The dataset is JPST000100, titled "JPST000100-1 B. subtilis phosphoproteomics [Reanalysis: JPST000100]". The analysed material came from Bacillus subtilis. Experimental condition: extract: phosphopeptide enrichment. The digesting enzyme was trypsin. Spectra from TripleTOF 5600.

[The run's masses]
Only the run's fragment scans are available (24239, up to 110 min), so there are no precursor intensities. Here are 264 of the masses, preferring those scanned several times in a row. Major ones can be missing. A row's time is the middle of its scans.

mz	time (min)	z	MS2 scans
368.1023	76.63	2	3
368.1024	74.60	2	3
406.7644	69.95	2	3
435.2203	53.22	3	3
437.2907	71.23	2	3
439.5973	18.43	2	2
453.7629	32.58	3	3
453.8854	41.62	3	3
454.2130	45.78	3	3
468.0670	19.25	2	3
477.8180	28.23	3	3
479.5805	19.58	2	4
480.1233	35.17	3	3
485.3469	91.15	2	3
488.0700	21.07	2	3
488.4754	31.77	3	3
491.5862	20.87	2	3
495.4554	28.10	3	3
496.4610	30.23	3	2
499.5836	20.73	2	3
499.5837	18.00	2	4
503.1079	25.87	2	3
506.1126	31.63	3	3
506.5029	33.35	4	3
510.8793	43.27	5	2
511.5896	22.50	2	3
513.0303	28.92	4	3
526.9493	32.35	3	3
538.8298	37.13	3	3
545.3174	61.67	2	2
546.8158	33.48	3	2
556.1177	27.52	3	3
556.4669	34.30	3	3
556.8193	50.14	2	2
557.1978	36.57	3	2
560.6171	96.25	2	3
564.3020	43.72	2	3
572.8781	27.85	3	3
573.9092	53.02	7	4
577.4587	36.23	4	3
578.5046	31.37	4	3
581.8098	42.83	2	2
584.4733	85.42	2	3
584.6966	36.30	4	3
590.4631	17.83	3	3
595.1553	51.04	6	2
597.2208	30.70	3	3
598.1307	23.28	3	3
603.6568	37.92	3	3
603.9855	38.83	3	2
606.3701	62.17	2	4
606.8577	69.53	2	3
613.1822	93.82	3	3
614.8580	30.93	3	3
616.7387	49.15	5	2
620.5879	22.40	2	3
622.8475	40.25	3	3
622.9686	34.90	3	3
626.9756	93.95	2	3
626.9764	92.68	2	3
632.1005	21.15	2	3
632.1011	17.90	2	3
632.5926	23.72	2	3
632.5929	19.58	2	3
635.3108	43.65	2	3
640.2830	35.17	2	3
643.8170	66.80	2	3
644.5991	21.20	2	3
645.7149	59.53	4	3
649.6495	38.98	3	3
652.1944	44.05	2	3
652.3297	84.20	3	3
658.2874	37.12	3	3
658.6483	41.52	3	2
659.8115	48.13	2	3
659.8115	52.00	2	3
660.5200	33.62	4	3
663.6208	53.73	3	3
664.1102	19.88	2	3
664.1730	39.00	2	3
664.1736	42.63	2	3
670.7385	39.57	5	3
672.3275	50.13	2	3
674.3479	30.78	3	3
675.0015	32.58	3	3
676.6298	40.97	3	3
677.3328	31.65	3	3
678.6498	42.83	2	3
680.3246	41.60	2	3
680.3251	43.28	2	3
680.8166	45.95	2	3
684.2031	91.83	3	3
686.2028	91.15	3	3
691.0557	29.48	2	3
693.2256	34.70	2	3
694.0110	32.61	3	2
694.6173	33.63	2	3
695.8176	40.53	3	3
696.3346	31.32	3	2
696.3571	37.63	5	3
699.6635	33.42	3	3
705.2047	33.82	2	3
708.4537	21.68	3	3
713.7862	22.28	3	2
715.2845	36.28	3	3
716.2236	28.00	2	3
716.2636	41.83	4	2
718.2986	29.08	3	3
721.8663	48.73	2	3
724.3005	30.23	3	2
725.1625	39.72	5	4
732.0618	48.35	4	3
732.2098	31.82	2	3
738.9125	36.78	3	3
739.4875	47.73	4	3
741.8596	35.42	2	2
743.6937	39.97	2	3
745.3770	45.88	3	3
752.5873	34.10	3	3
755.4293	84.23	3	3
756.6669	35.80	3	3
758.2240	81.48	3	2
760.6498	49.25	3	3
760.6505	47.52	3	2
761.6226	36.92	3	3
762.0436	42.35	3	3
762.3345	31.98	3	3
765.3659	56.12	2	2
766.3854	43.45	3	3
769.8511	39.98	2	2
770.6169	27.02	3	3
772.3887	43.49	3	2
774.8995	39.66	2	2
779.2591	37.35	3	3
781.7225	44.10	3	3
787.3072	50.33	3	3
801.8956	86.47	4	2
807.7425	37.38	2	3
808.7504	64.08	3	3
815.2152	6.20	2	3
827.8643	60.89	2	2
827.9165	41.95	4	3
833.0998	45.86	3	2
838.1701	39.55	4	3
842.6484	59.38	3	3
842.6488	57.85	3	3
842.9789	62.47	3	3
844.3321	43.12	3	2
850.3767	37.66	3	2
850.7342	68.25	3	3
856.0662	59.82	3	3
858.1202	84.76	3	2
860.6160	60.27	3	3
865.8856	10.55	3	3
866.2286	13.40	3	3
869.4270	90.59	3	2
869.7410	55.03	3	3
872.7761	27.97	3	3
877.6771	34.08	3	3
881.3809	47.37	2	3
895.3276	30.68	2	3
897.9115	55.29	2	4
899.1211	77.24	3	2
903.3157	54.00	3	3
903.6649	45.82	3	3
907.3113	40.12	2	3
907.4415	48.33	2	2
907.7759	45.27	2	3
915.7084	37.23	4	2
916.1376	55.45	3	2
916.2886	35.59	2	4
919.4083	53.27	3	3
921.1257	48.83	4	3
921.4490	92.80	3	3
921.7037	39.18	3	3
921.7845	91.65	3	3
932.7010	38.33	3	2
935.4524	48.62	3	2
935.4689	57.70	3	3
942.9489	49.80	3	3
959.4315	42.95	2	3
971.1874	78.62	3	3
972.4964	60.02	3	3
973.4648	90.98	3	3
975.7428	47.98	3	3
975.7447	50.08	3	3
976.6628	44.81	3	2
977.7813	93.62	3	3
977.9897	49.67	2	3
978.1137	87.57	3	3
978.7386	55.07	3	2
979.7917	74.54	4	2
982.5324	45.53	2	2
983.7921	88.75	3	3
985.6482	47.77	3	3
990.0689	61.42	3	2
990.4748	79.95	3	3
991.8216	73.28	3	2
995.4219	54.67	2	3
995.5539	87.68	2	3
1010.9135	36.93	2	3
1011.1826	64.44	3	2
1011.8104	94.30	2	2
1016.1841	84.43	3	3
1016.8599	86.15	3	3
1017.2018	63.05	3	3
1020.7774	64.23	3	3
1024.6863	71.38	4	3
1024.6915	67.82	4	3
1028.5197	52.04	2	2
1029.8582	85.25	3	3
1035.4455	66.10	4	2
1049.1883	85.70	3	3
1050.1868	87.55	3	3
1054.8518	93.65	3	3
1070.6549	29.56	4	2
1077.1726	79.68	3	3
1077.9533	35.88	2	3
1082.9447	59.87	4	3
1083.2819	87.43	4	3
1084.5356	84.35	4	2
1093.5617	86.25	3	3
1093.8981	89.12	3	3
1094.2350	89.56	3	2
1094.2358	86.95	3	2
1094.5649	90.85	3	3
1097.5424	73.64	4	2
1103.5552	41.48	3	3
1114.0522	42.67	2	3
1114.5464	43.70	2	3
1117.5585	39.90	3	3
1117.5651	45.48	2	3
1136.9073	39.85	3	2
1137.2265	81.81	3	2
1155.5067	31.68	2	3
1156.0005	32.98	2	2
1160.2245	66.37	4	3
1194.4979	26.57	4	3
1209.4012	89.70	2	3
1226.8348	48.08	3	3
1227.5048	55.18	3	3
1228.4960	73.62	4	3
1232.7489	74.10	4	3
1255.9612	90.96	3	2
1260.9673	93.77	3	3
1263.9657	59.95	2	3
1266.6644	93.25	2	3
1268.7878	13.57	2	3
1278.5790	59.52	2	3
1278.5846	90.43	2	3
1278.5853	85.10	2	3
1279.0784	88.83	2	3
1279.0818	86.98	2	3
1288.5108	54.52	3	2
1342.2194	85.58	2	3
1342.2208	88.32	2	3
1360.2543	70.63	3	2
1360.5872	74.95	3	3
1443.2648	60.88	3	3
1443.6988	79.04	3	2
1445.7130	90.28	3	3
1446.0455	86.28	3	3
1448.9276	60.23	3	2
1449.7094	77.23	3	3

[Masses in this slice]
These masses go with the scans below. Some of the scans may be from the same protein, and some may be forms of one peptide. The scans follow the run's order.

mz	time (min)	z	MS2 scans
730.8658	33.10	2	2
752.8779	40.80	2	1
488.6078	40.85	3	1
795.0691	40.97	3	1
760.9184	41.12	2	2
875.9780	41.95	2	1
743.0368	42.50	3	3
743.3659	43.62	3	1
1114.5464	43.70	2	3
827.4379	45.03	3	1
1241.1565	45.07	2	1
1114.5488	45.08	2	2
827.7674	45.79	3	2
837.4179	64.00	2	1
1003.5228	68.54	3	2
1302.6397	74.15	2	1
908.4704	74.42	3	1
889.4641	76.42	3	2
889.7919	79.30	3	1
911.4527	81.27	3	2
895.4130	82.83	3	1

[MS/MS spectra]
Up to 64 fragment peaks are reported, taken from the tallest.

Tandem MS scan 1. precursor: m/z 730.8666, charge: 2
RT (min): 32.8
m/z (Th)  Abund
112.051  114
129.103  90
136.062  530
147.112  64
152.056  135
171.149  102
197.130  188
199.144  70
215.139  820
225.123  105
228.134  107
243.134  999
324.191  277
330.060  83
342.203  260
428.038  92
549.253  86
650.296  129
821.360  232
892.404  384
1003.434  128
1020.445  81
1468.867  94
Best match: ELVVQAGNTGTQ(+0.98)DK
Confidence in the match: 90%
Other possibilities: none close
Source protein: Flagellin (hag, P02968)
Ions assigned: b2 (243.134); a2 (215.139); y9 (892.404); b3-H2O (324.191); b3 (342.203); y8 (821.360); y6 (650.296); y10-NH3 (1003.434); VQ internal (228.134); b2-H2O (225.123); VV-CO internal (171.149); y1-H2O (129.103); y5 (549.253); y10 (1020.445); VV internal (199.144); y1 (147.112)

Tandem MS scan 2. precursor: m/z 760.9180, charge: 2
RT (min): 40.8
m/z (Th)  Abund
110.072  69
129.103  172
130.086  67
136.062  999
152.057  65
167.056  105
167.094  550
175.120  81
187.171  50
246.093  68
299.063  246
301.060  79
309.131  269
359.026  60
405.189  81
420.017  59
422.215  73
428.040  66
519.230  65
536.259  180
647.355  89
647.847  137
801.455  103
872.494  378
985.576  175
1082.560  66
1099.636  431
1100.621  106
Best match: INH(+57.02)NIAALNTLNR
Confidence in the match: 90%
Other possibilities: none close
Source protein: Flagellin (hag, P02968)
Ions assigned: y10 (1099.636); y8 (872.494); b4 (536.259); y9 (985.576); y7 (801.455); y11^2 (647.355); b3-NH3 (405.189); y1 (175.120); b3 (422.215); imm(H) (110.072); b4-NH3 (519.230)

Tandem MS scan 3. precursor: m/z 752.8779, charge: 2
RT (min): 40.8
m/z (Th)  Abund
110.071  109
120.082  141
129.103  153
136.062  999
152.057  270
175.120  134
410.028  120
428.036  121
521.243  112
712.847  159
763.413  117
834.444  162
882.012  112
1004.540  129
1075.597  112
Best match: AGDDAAGLAISEKMR
Confidence in the match: 90%
Other possibilities: none close
Source protein: Flagellin (hag, P02968)
Ions assigned: y7 (834.444); y1 (175.120); y9 (1004.540); y6 (763.413); y10 (1075.597)

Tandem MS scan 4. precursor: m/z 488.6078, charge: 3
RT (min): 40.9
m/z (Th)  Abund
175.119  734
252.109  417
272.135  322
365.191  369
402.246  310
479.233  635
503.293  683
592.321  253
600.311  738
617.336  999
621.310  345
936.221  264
Compared with scan 2, the neutral mass is about 57.02 Da lighter. Recurring here: scan 2's y1. Moved by the same mass: that scan's b3 to 365.191, b4 to 479.233.
Best match: INHNIAALNTLNR
Confidence in the match: 99%
Other possibilities: none close
Source protein: Flagellin (hag, P02968)
Ions assigned: y5 (617.336); y5-NH3 (600.311); y1 (175.119); y4 (503.293); b4 (479.233); NH internal (252.109); b3 (365.191); y2-NH3 (272.135); y3 (402.246); b5 (592.321)

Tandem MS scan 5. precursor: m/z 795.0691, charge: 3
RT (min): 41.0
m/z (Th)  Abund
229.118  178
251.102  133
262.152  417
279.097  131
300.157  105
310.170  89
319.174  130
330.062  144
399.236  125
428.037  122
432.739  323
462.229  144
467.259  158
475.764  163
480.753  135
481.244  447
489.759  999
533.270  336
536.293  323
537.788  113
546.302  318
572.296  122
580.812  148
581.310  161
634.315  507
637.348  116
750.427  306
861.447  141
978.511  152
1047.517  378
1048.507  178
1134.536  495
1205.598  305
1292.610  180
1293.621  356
Best match: RLEHTINNLSASGENLTAAESR
Confidence in the match: 99%
Other possibilities: none close
Source protein: Flagellin (hag, P02968)
Ions assigned: b8^2 (489.759); y6 (634.315); y11 (1134.536); b8-NH3^2 (481.244); y2 (262.152); y10 (1047.517); y5 (533.270); b7^2 (432.739); b4 (536.293); b9^2 (546.302); b6 (750.427); y12 (1205.598); y13 (1292.610); y20-H2O^2 (1048.507); b10-NH3^2 (581.310); b8 (978.511); b10-H2O^2 (580.812); y4 (462.229); y8 (861.447); b8-H2O^2 (480.753); b5^2 (319.174); b3 (399.236); b5 (637.348); b9-NH3^2 (537.788); b5-H2O^2 (310.170)

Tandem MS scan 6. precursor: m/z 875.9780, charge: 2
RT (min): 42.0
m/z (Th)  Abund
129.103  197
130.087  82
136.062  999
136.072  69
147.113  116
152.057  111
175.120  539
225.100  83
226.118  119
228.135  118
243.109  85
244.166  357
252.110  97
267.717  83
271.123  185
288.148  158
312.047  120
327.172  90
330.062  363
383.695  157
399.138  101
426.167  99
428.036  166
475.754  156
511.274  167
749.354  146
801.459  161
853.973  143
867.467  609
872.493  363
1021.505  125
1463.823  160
Relative to scan 2, this peptide measures about 230.12 Da heavier. Recurring here: that scan's y1, y7 and y8.
Best match: MRINHNIAALNTLNR
Confidence in the match: 90%
Other possibilities: none close
Source protein: Flagellin (hag, P02968)
Ions assigned: parent-NH3^2 (867.467); y1 (175.120); y8 (872.493); b2-NH3 (271.123); b9^2 (511.274); y7 (801.459); y13 (1463.823); b2 (288.148); b8^2 (475.754); b6-NH3 (749.354); IN internal (228.135); NH internal (252.110)

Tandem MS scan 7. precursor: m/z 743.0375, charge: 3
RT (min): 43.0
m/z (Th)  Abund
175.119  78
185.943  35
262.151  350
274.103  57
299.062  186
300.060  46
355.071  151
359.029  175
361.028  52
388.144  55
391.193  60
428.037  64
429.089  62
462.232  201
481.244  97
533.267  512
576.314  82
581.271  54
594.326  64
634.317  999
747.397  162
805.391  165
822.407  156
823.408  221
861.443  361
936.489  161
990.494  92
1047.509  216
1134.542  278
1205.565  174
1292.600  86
Relative to scan 5, this peptide measures about 156.09 Da lighter. Recurring here: scan 5's y2, y4, y5, y6, y8, y10, y11 and y13. Shifted by that mass: scan 5's b5 to 481.244 (b4 here), b6 to 594.326 (b5 here), b8 to 822.407 (b7 here).
Best match: LEHTINNLSASGENLTAAESR
Confidence in the match: 99%
Other possibilities: none close
Source protein: Flagellin (hag, P02968)
Ions assigned: y6 (634.317); y5 (533.267); y8 (861.443); y2 (262.151); y11 (1134.542); y10 (1047.509); y4 (462.232); y12 (1205.565); b7-NH3 (805.391); y7 (747.397); b7 (822.407); b4 (481.244); y9 (990.494); y13 (1292.600); b5-H2O (576.314); y1 (175.119); b5 (594.326); y3 (391.193); SGE internal (274.103); SGEN internal (388.144)

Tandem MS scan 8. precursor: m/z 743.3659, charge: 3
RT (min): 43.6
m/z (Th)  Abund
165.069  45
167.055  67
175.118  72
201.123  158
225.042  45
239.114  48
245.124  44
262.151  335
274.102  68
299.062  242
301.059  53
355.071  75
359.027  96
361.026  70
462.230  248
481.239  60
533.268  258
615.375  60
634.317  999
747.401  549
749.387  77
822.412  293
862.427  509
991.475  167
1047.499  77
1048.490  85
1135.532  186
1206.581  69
Against scan 7, the neutral mass is about 0.99 Da heavier. Recurring here: scan 7's b4, b7, y1, y2, y4, y5, y6 and y7. Shifted by that mass: that scan's y8 to 862.427, y9 to 991.475, y10 to 1048.490, y11 to 1135.532.
Best match: LEHTINNLSASGEN(+0.98)LTAAESR
Confidence in the match: 99%
Other possibilities: none close
Source protein: Flagellin (hag, P02968)
Ions assigned: y6 (634.317); y7 (747.401); y8 (862.427); y2 (262.151); b7 (822.412); y5 (533.268); y4 (462.230); y11 (1135.532); y9 (991.475); LS internal (201.123); y10 (1048.490); y1 (175.118); y12 (1206.581); SGE internal (274.102); b4 (481.239); HT internal (239.114); y2-NH3 (245.124)

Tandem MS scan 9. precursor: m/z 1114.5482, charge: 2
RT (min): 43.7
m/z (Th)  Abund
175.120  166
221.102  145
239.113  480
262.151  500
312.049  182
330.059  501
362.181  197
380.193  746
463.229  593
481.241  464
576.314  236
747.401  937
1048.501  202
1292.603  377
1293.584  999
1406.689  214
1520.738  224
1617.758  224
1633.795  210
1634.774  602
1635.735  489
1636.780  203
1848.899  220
The same neutral mass as scan 8, at another charge and at about the same time. Shared peaks include that scan's b4, y1, y2, y7 and y10.
Best match: LEHTINNLSASGEN(+0.98)LTAAESR
Confidence in the match: 98%
Other possibilities: none close
Source protein: Flagellin (hag, P02968)
Ions assigned: y13 (1293.584); y7 (747.401); b3 (380.193); y16 (1634.774); b4-H2O (463.229); y2 (262.151); HT internal (239.113); b4 (481.241); b5-H2O (576.314); y15 (1520.738); y16-NH3 (1617.758); y18 (1848.899); y14 (1406.689); y10 (1048.501); b3-H2O (362.181); y1 (175.120); HT-H2O internal (221.102)

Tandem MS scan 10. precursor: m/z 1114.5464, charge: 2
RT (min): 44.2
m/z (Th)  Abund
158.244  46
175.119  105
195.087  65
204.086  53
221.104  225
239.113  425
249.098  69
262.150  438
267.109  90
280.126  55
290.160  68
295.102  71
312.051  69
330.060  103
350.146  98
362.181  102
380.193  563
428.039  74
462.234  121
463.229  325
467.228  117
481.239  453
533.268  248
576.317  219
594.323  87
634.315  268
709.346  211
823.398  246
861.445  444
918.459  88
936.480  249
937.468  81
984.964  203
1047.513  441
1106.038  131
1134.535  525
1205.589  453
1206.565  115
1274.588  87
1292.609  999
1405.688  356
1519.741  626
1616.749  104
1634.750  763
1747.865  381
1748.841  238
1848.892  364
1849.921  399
The same neutral mass as scan 8, in a different charge state. A modification may sit on another residue here, which would move the fragments between the two sites. The peaks in common include that scan's b4, y1, y2, y4, y5 and y6.
Best match: LEHTIN(+0.98)NLSASGENLTAAESR
Confidence in the match: 95%
Other possibilities: none close
Source protein: Flagellin (hag, P02968)
Ions assigned: y13 (1292.609); y16 (1634.750); y15 (1519.741); b3 (380.193); y11 (1134.535); b4 (481.239); y12 (1205.589); y8 (861.445); y10 (1047.513); y2 (262.150); HT internal (239.113); y17 (1747.865); y18 (1848.892); y14 (1405.688); b4-H2O (463.229); y6 (634.315); b8 (936.480); y5 (533.268); b7 (823.398); b17-H2O (1748.841); HT-H2O internal (221.104); b5-H2O (576.317); b6 (709.346); y19-NH3^2 (984.964); parent-NH3^2 (1106.038); y4 (462.234); HTIN(+0.98) internal (467.228); y1 (175.119); y16-H2O (1616.749); b3-H2O (362.181); EH internal (267.109); b8-H2O (918.459); b5 (594.323); y13-H2O (1274.588); EH-H2O internal (249.098)

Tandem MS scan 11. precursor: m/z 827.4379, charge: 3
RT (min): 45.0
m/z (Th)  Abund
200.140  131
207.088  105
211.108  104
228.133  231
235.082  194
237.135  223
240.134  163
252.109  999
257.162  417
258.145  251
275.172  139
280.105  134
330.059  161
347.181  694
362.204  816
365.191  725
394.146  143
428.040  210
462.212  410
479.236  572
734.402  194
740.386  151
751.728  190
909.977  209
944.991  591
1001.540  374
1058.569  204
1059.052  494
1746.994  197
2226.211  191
Best match: INHNIAALNTLNRLSSNNSASQK
Confidence in the match: 90%
Other possibilities: none close
Source protein: Flagellin (hag, P02968)
Ions assigned: NH internal (252.109); y3 (362.204); b3 (365.191); b3-H2O (347.181); y18^2 (944.991); b4 (479.236); y2-H2O (257.162); b4-NH3 (462.212); y19^2 (1001.540); y2-NH3 (258.145); b2 (228.133); y20^2 (1058.569); b7 (734.402); y21^3 (751.728); y2 (275.172); a2 (200.140); b2-NH3 (211.108)

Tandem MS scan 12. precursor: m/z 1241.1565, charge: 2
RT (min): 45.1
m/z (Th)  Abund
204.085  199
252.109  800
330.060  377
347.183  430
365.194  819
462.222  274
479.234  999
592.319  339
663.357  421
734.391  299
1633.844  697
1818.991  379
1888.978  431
Best match: INHNIAALNTLNRLSSNNSASQK selected as M+1
Confidence in the match: 90%
Other possibilities: none close
Source protein: Flagellin (hag, P02968)
Ions assigned: b4 (479.234); b3 (365.194); NH internal (252.109); y15 (1633.844); y18 (1888.978); b3-H2O (347.183); b6 (663.357); b5 (592.319); b7 (734.391)

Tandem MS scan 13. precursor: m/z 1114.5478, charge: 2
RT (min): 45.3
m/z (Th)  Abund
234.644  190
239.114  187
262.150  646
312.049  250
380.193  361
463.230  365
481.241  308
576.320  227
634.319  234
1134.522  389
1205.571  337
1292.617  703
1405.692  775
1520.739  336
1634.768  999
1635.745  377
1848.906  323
Same precursor as scan 9, but 2 min later. A modification may sit on another residue here, which would move the fragments between the two sites. Recurring here: that scan's b3, b4, y2, y15, y16 and y18.
Best match: LEHTINN(+0.98)LSASGENLTAAESR
Confidence in the match: 85%
Other possibilities: LEHTIN(+0.98)NLSASGENLTAAESR, probability 10%
Source protein: Flagellin (hag, P02968)
Ions assigned, assuming the first: y16 (1634.768); y14 (1405.692); y13 (1292.617); y2 (262.150); y11 (1134.522); b4-H2O (463.230); b3 (380.193); y12 (1205.571); y15 (1520.739); y18 (1848.906); b4 (481.241); y6 (634.319); b5-H2O (576.320); HT internal (239.114)

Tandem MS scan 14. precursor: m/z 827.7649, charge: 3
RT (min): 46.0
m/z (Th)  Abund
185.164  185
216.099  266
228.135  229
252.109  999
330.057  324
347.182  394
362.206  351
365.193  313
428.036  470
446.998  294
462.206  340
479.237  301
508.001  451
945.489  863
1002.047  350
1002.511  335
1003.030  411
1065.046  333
Best match: INHNIAALNTLN(+0.98)RLSSNNSASQK
Confidence in the match: 20%
Other possibilities: INHNIAALN(+0.98)TLNRLSSNNSASQK, probability 15%; INHNIAALNTLNRLSSN(+0.98)NSASQK, probability 10%; INHNIAALNTLNRLSSNN(+0.98)SASQK, probability 10%
Source protein: Flagellin (hag, P02968), if the peptide is right
Ions assigned, assuming the first: NH internal (252.109); y18^2 (945.489); b3-H2O (347.182); y3 (362.206); b4-NH3 (462.206); b3 (365.193); b4 (479.237); NT internal (216.099); b2 (228.135)

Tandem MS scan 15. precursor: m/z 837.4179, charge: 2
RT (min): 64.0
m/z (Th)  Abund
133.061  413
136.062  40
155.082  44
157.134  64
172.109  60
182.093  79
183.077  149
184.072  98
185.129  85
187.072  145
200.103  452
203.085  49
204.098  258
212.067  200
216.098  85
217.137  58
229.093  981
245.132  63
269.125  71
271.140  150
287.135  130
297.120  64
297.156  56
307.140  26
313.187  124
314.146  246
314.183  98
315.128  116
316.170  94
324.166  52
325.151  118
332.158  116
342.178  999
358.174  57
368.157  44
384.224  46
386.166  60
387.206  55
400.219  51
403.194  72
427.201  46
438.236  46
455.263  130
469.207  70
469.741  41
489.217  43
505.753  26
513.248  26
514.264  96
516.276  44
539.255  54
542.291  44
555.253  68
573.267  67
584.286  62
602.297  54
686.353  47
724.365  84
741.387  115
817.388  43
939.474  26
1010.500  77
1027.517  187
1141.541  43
Best match: NNILSQASQAMLAQAN
Confidence in the match: 99%
Other possibilities: none close
Source protein: Flagellin (hag, P02968)
Ions assigned: b3 (342.178); b2 (229.093); QA internal (200.103); y1 (133.061); y2 (204.098); y3-H2O (314.146); b2-NH3 (212.067); b10 (1027.517); AQA internal (271.140); y2-NH3 (187.072); b4 (455.263); SQA internal (287.135); LAQ internal (313.187); b3-NH3 (325.151); y3 (332.158); y3-NH3 (315.128); b7 (741.387); a3 (314.183); AML internal (316.170); LA internal (185.129); SQ internal (216.098); b7-NH3 (724.365); b10-NH3 (1010.500); y4 (403.194); SQA-H2O internal (269.125); LA-CO internal (157.134); ML internal (245.132); y4-NH3 (386.166); QA-CO internal (172.109); ML-CO internal (217.137); ASQA internal (358.174); AMLA internal (387.206); b3-H2O (324.166); LSQA internal (400.219); AM internal (203.085); b4-NH3 (438.236); LAQA internal (384.224); b5 (542.291); y5 (516.276); b11-NH3 (1141.541)

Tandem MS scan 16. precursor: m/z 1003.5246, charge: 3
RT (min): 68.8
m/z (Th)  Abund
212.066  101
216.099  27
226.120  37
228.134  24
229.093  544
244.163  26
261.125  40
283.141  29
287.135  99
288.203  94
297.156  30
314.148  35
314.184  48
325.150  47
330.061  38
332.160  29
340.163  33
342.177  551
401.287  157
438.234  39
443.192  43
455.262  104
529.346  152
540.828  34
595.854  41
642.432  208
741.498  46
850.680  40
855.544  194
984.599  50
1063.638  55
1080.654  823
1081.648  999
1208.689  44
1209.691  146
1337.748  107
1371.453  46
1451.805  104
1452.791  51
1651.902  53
Against scan 15, the neutral mass is about 1334.73 Da heavier. Recurring here: that scan's b2, b3 and b4.
Best match: NNILSQASQAM(+15.99)LAQANQQ(+0.98)PQNVLQLLR
Confidence in the match: 90%
Other possibilities: NNILSQASQAM(+15.99)LAQANQQPQ(+0.98)NVLQLLR, probability 5%
Source protein: Flagellin (hag, P02968)
Ions assigned, assuming the first: y9 M+1 (1081.648); y9 (1080.654); b3 (342.177); b2 (229.093); y5 (642.432); y7 (855.544); y3 (401.287); y4 (529.346); y10 (1209.691); y11 (1337.748); y12 (1451.805); b4 (455.262); b2-NH3 (212.066); SQA internal (287.135); y2 (288.203); a3 (314.184); b3-NH3 (325.150); y6 (741.498); ANQQ(+0.98) internal (443.192); M(+15.99)L internal (261.125); b4-NH3 (438.234); PQ internal (226.120); QAN internal (314.148); y9^2 (540.828); PQN internal (340.163); SQ internal (216.099); NI internal (228.134)

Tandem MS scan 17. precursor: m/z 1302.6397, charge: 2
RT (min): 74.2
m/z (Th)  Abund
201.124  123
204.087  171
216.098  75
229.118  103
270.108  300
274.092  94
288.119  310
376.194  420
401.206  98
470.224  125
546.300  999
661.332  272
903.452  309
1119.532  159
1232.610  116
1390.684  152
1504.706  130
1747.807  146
Best match: ATDLQSIQDEISALTDEIDGISNR
Confidence in the match: 90%
Other possibilities: none close
Source protein: Flagellin (hag, P02968)
Ions assigned: y5 (546.300); y3 (376.194); b3 (288.119); y8 (903.452); b3-H2O (270.108); y6 (661.332); y10 (1119.532); y13 (1390.684); SI internal (201.124); y11 (1232.610); DL internal (229.118); b4 (401.206); QS internal (216.098)

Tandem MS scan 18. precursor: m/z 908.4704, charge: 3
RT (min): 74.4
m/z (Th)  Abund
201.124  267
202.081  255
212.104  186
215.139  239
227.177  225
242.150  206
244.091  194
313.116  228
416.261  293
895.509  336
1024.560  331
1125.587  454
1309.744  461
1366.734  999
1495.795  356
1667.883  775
Best match: NSQDGISLIQTAEGALTETH(+57.02)AILQR
Confidence in the match: 35%
Other possibilities: none close
Source protein: Flagellin (hag, P02968), if the peptide is right
Ions assigned: y12 (1366.734); y15 (1667.883); y11 (1309.744); y9 (1125.587); y13 (1495.795); y7 (895.509); y8 (1024.560); y3 (416.261); IS internal (201.124); b2 (202.081); LT internal (215.139); b3-NH3 (313.116); LI internal (227.177); IQ internal (242.150); QD internal (244.091)

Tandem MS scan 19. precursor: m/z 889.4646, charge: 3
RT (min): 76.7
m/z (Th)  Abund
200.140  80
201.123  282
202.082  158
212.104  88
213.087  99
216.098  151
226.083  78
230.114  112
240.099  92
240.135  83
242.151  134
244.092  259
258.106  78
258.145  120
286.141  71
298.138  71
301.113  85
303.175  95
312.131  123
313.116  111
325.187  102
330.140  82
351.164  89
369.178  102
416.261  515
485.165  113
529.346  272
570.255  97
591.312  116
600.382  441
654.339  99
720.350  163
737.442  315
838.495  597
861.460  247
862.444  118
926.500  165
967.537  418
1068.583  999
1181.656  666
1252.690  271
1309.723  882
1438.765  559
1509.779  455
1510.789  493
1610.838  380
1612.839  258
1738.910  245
Best match: NSQDGISLIQTAEGALTETHAILQR
Confidence in the match: 99%
Other possibilities: none close
Source protein: Flagellin (hag, P02968)
Ions assigned: y9 (1068.583); y12 (1309.723); y10 (1181.656); y7 (838.495); y13 (1438.765); y3 (416.261); y14 M+1 (1510.789); y14 (1509.779); y5 (600.382); y8 (967.537); y15 (1610.838); y6 (737.442); IS internal (201.123); y4 (529.346); y11 (1252.690); QD internal (244.092); y16 (1738.910); y17^2 (926.500); b2 (202.082); SQ internal (216.098); IQ internal (242.151); b3-H2O (312.131); GIS internal (258.145); b5-NH3 (485.165); QT internal (230.114); b3-NH3 (313.116); y2 (303.175); AEG-H2O internal (240.099); QT-H2O internal (212.104); QDG internal (301.113); GIS-H2O internal (240.135); b3 (330.140); AEG internal (258.106); DGI internal (286.141)

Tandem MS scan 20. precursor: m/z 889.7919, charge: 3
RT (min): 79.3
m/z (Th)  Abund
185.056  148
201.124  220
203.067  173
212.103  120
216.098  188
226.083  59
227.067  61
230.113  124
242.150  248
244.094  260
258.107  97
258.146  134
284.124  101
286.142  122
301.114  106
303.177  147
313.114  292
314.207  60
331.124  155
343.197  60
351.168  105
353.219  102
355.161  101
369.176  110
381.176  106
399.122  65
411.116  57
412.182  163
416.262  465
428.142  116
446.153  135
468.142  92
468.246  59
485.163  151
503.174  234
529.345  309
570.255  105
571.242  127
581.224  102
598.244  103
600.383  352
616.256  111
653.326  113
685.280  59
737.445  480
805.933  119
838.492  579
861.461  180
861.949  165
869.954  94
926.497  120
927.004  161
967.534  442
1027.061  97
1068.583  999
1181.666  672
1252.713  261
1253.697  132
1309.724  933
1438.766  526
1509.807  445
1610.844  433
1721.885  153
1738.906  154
Against scan 19, this peptide measures about 0.98 Da heavier. The peaks in common include scan 19's y10, y11, y12, y13, y14, y15, y16 and y17^2. Shifted by that mass: that scan's b2 to 203.067, b3 to 331.124.
Best match: N(+0.98)SQDGISLIQTAEGALTETHAILQR
Confidence in the match: 95%
Other possibilities: none close
Source protein: Flagellin (hag, P02968)
Ions assigned: y9 (1068.583); y12 (1309.724); y10 (1181.666); y7 (838.492); y13 (1438.766); y6 (737.445); y3 (416.262); y14 (1509.807); y8 (967.534); y15 (1610.844); y5 (600.383); y4 (529.345); b3-H2O (313.114); y11 (1252.713); QD internal (244.094); IQ internal (242.150); b5 (503.174); IS internal (201.124); SQ internal (216.098); b2 (203.067); y17^2 M+1 (927.004); b3 (331.124); y16 (1738.906); y16-NH3 (1721.885); b5-H2O (485.163); b2-H2O (185.056); y2 (303.177); b4 (446.153); GIS internal (258.146); QT internal (230.113); DGI internal (286.142); QT-H2O internal (212.103); y17^2 (926.497); y15^2 (805.933); b4-H2O (428.142); b6 (616.256); QDG internal (301.114); b6-H2O (598.244); AEG internal (258.107); y16^2 (869.954); ISL internal (314.207); IQT internal (343.197); b7-H2O (685.280)

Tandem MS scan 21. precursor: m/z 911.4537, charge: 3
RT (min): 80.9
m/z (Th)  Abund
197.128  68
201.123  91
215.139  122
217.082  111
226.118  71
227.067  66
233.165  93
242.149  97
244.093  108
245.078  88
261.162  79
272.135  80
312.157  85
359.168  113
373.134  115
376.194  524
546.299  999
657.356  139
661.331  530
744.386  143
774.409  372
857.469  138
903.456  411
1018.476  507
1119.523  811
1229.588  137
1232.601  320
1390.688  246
Relative to scan 17, this peptide measures about 128.07 Da heavier. The peaks in common include that scan's y3, y5, y6, y8, y10, y11 and y13.
Best match: KATDLQSIQDEISALTDEIDGISNR
Confidence in the match: 99%
Other possibilities: none close
Source protein: Flagellin (hag, P02968)
Ions assigned: y5 (546.299); y10 (1119.523); y6 (661.331); y3 (376.194); y9 (1018.476); y8 (903.456); y7 (774.409); y11 (1232.601); y13 (1390.688); b7 (744.386); b6 (657.356); b8 (857.469); b11 (1229.588); LT internal (215.139); QDE internal (373.134); y3-NH3 (359.168); TD internal (217.082); QD internal (244.093); LQ internal (242.149); SI internal (201.123); DE internal (245.078); y2-NH3 (272.135); LT-H2O internal (197.128); DE-H2O internal (227.067)

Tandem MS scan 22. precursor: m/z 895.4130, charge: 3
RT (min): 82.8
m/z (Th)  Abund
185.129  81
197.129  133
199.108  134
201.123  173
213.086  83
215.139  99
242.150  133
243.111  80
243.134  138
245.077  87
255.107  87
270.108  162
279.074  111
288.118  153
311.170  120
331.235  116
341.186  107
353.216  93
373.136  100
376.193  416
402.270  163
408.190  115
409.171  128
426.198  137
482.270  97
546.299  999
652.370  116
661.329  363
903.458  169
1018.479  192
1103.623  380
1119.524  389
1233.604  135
Against scan 17, this peptide measures about 79.95 Da heavier. The peaks in common include that scan's b3, y3, y5, y6, y8 and y10.
Best match: ATDLQS(+79.97)IQDEISALTDEIDGISNR
Confidence in the match: 50%
Other possibilities: ATDLQSIQDEIS(+79.97)ALTDEIDGISNR, probability 35%
Source protein: Flagellin (hag, P02968)
Ions assigned, assuming the first: y5 (546.299); y3 (376.193); y10 (1119.524); y6 (661.329); y9 (1018.479); IS internal (201.123); y8 (903.458); b3-H2O (270.108); b3 (288.118); EI internal (243.134); LT-H2O internal (197.129); LQ internal (242.150); QDE internal (373.136); LT internal (215.139); DE internal (245.077); AL internal (185.129)

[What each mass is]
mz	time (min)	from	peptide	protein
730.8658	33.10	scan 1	ELVVQAGNTGTQ(+0.98)DK	hag
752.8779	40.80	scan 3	AGDDAAGLAISEKMR	hag
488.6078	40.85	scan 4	INHNIAALNTLNR	hag
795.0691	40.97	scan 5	RLEHTINNLSASGENLTAAESR	hag
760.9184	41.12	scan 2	INH(+57.02)NIAALNTLNR	hag
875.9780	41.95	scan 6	MRINHNIAALNTLNR	hag
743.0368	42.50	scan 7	LEHTINNLSASGENLTAAESR	hag
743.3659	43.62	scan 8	LEHTINNLSASGEN(+0.98)LTAAESR	hag
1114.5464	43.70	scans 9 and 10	LEHTINNLSASGEN(+0.98)LTAAESR	hag
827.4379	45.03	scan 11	INHNIAALNTLNRLSSNNSASQK	hag
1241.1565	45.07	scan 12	INHNIAALNTLNRLSSNNSASQK selected as M+1	hag
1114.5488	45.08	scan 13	LEHTINN(+0.98)LSASGENLTAAESR (site uncertain)	hag
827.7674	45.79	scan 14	INHNIAALNTLN(+0.98)RLSSNNSASQK (only a guess)	hag, if the peptide is right
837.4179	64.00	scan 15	NNILSQASQAMLAQAN	hag
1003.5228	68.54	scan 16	NNILSQASQAM(+15.99)LAQANQQ(+0.98)PQNVLQLLR (site uncertain)	hag
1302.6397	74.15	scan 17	ATDLQSIQDEISALTDEIDGISNR	hag
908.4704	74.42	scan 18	NSQDGISLIQTAEGALTETH(+57.02)AILQR (only a guess)	hag, if the peptide is right
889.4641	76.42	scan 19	NSQDGISLIQTAEGALTETHAILQR	hag
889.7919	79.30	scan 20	N(+0.98)SQDGISLIQTAEGALTETHAILQR	hag
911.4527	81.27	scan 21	KATDLQSIQDEISALTDEIDGISNR	hag
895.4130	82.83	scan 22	ATDLQS(+79.97)IQDEISALTDEIDGISNR (site uncertain)	hag

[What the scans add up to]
- Scans 1, 2, 3, 4, 5, 6, 7, 8, 9, 10, 11, 12, 13, 15, 16, 17, 19, 20, 21 and 22: 12 peptides of Flagellin (hag, P02968). These scans cover residues 1-25, 39-53, 65-89, 92-129, 241-262 and 278-304 of its 304 residues. Scans 14 and 18 may belong here too.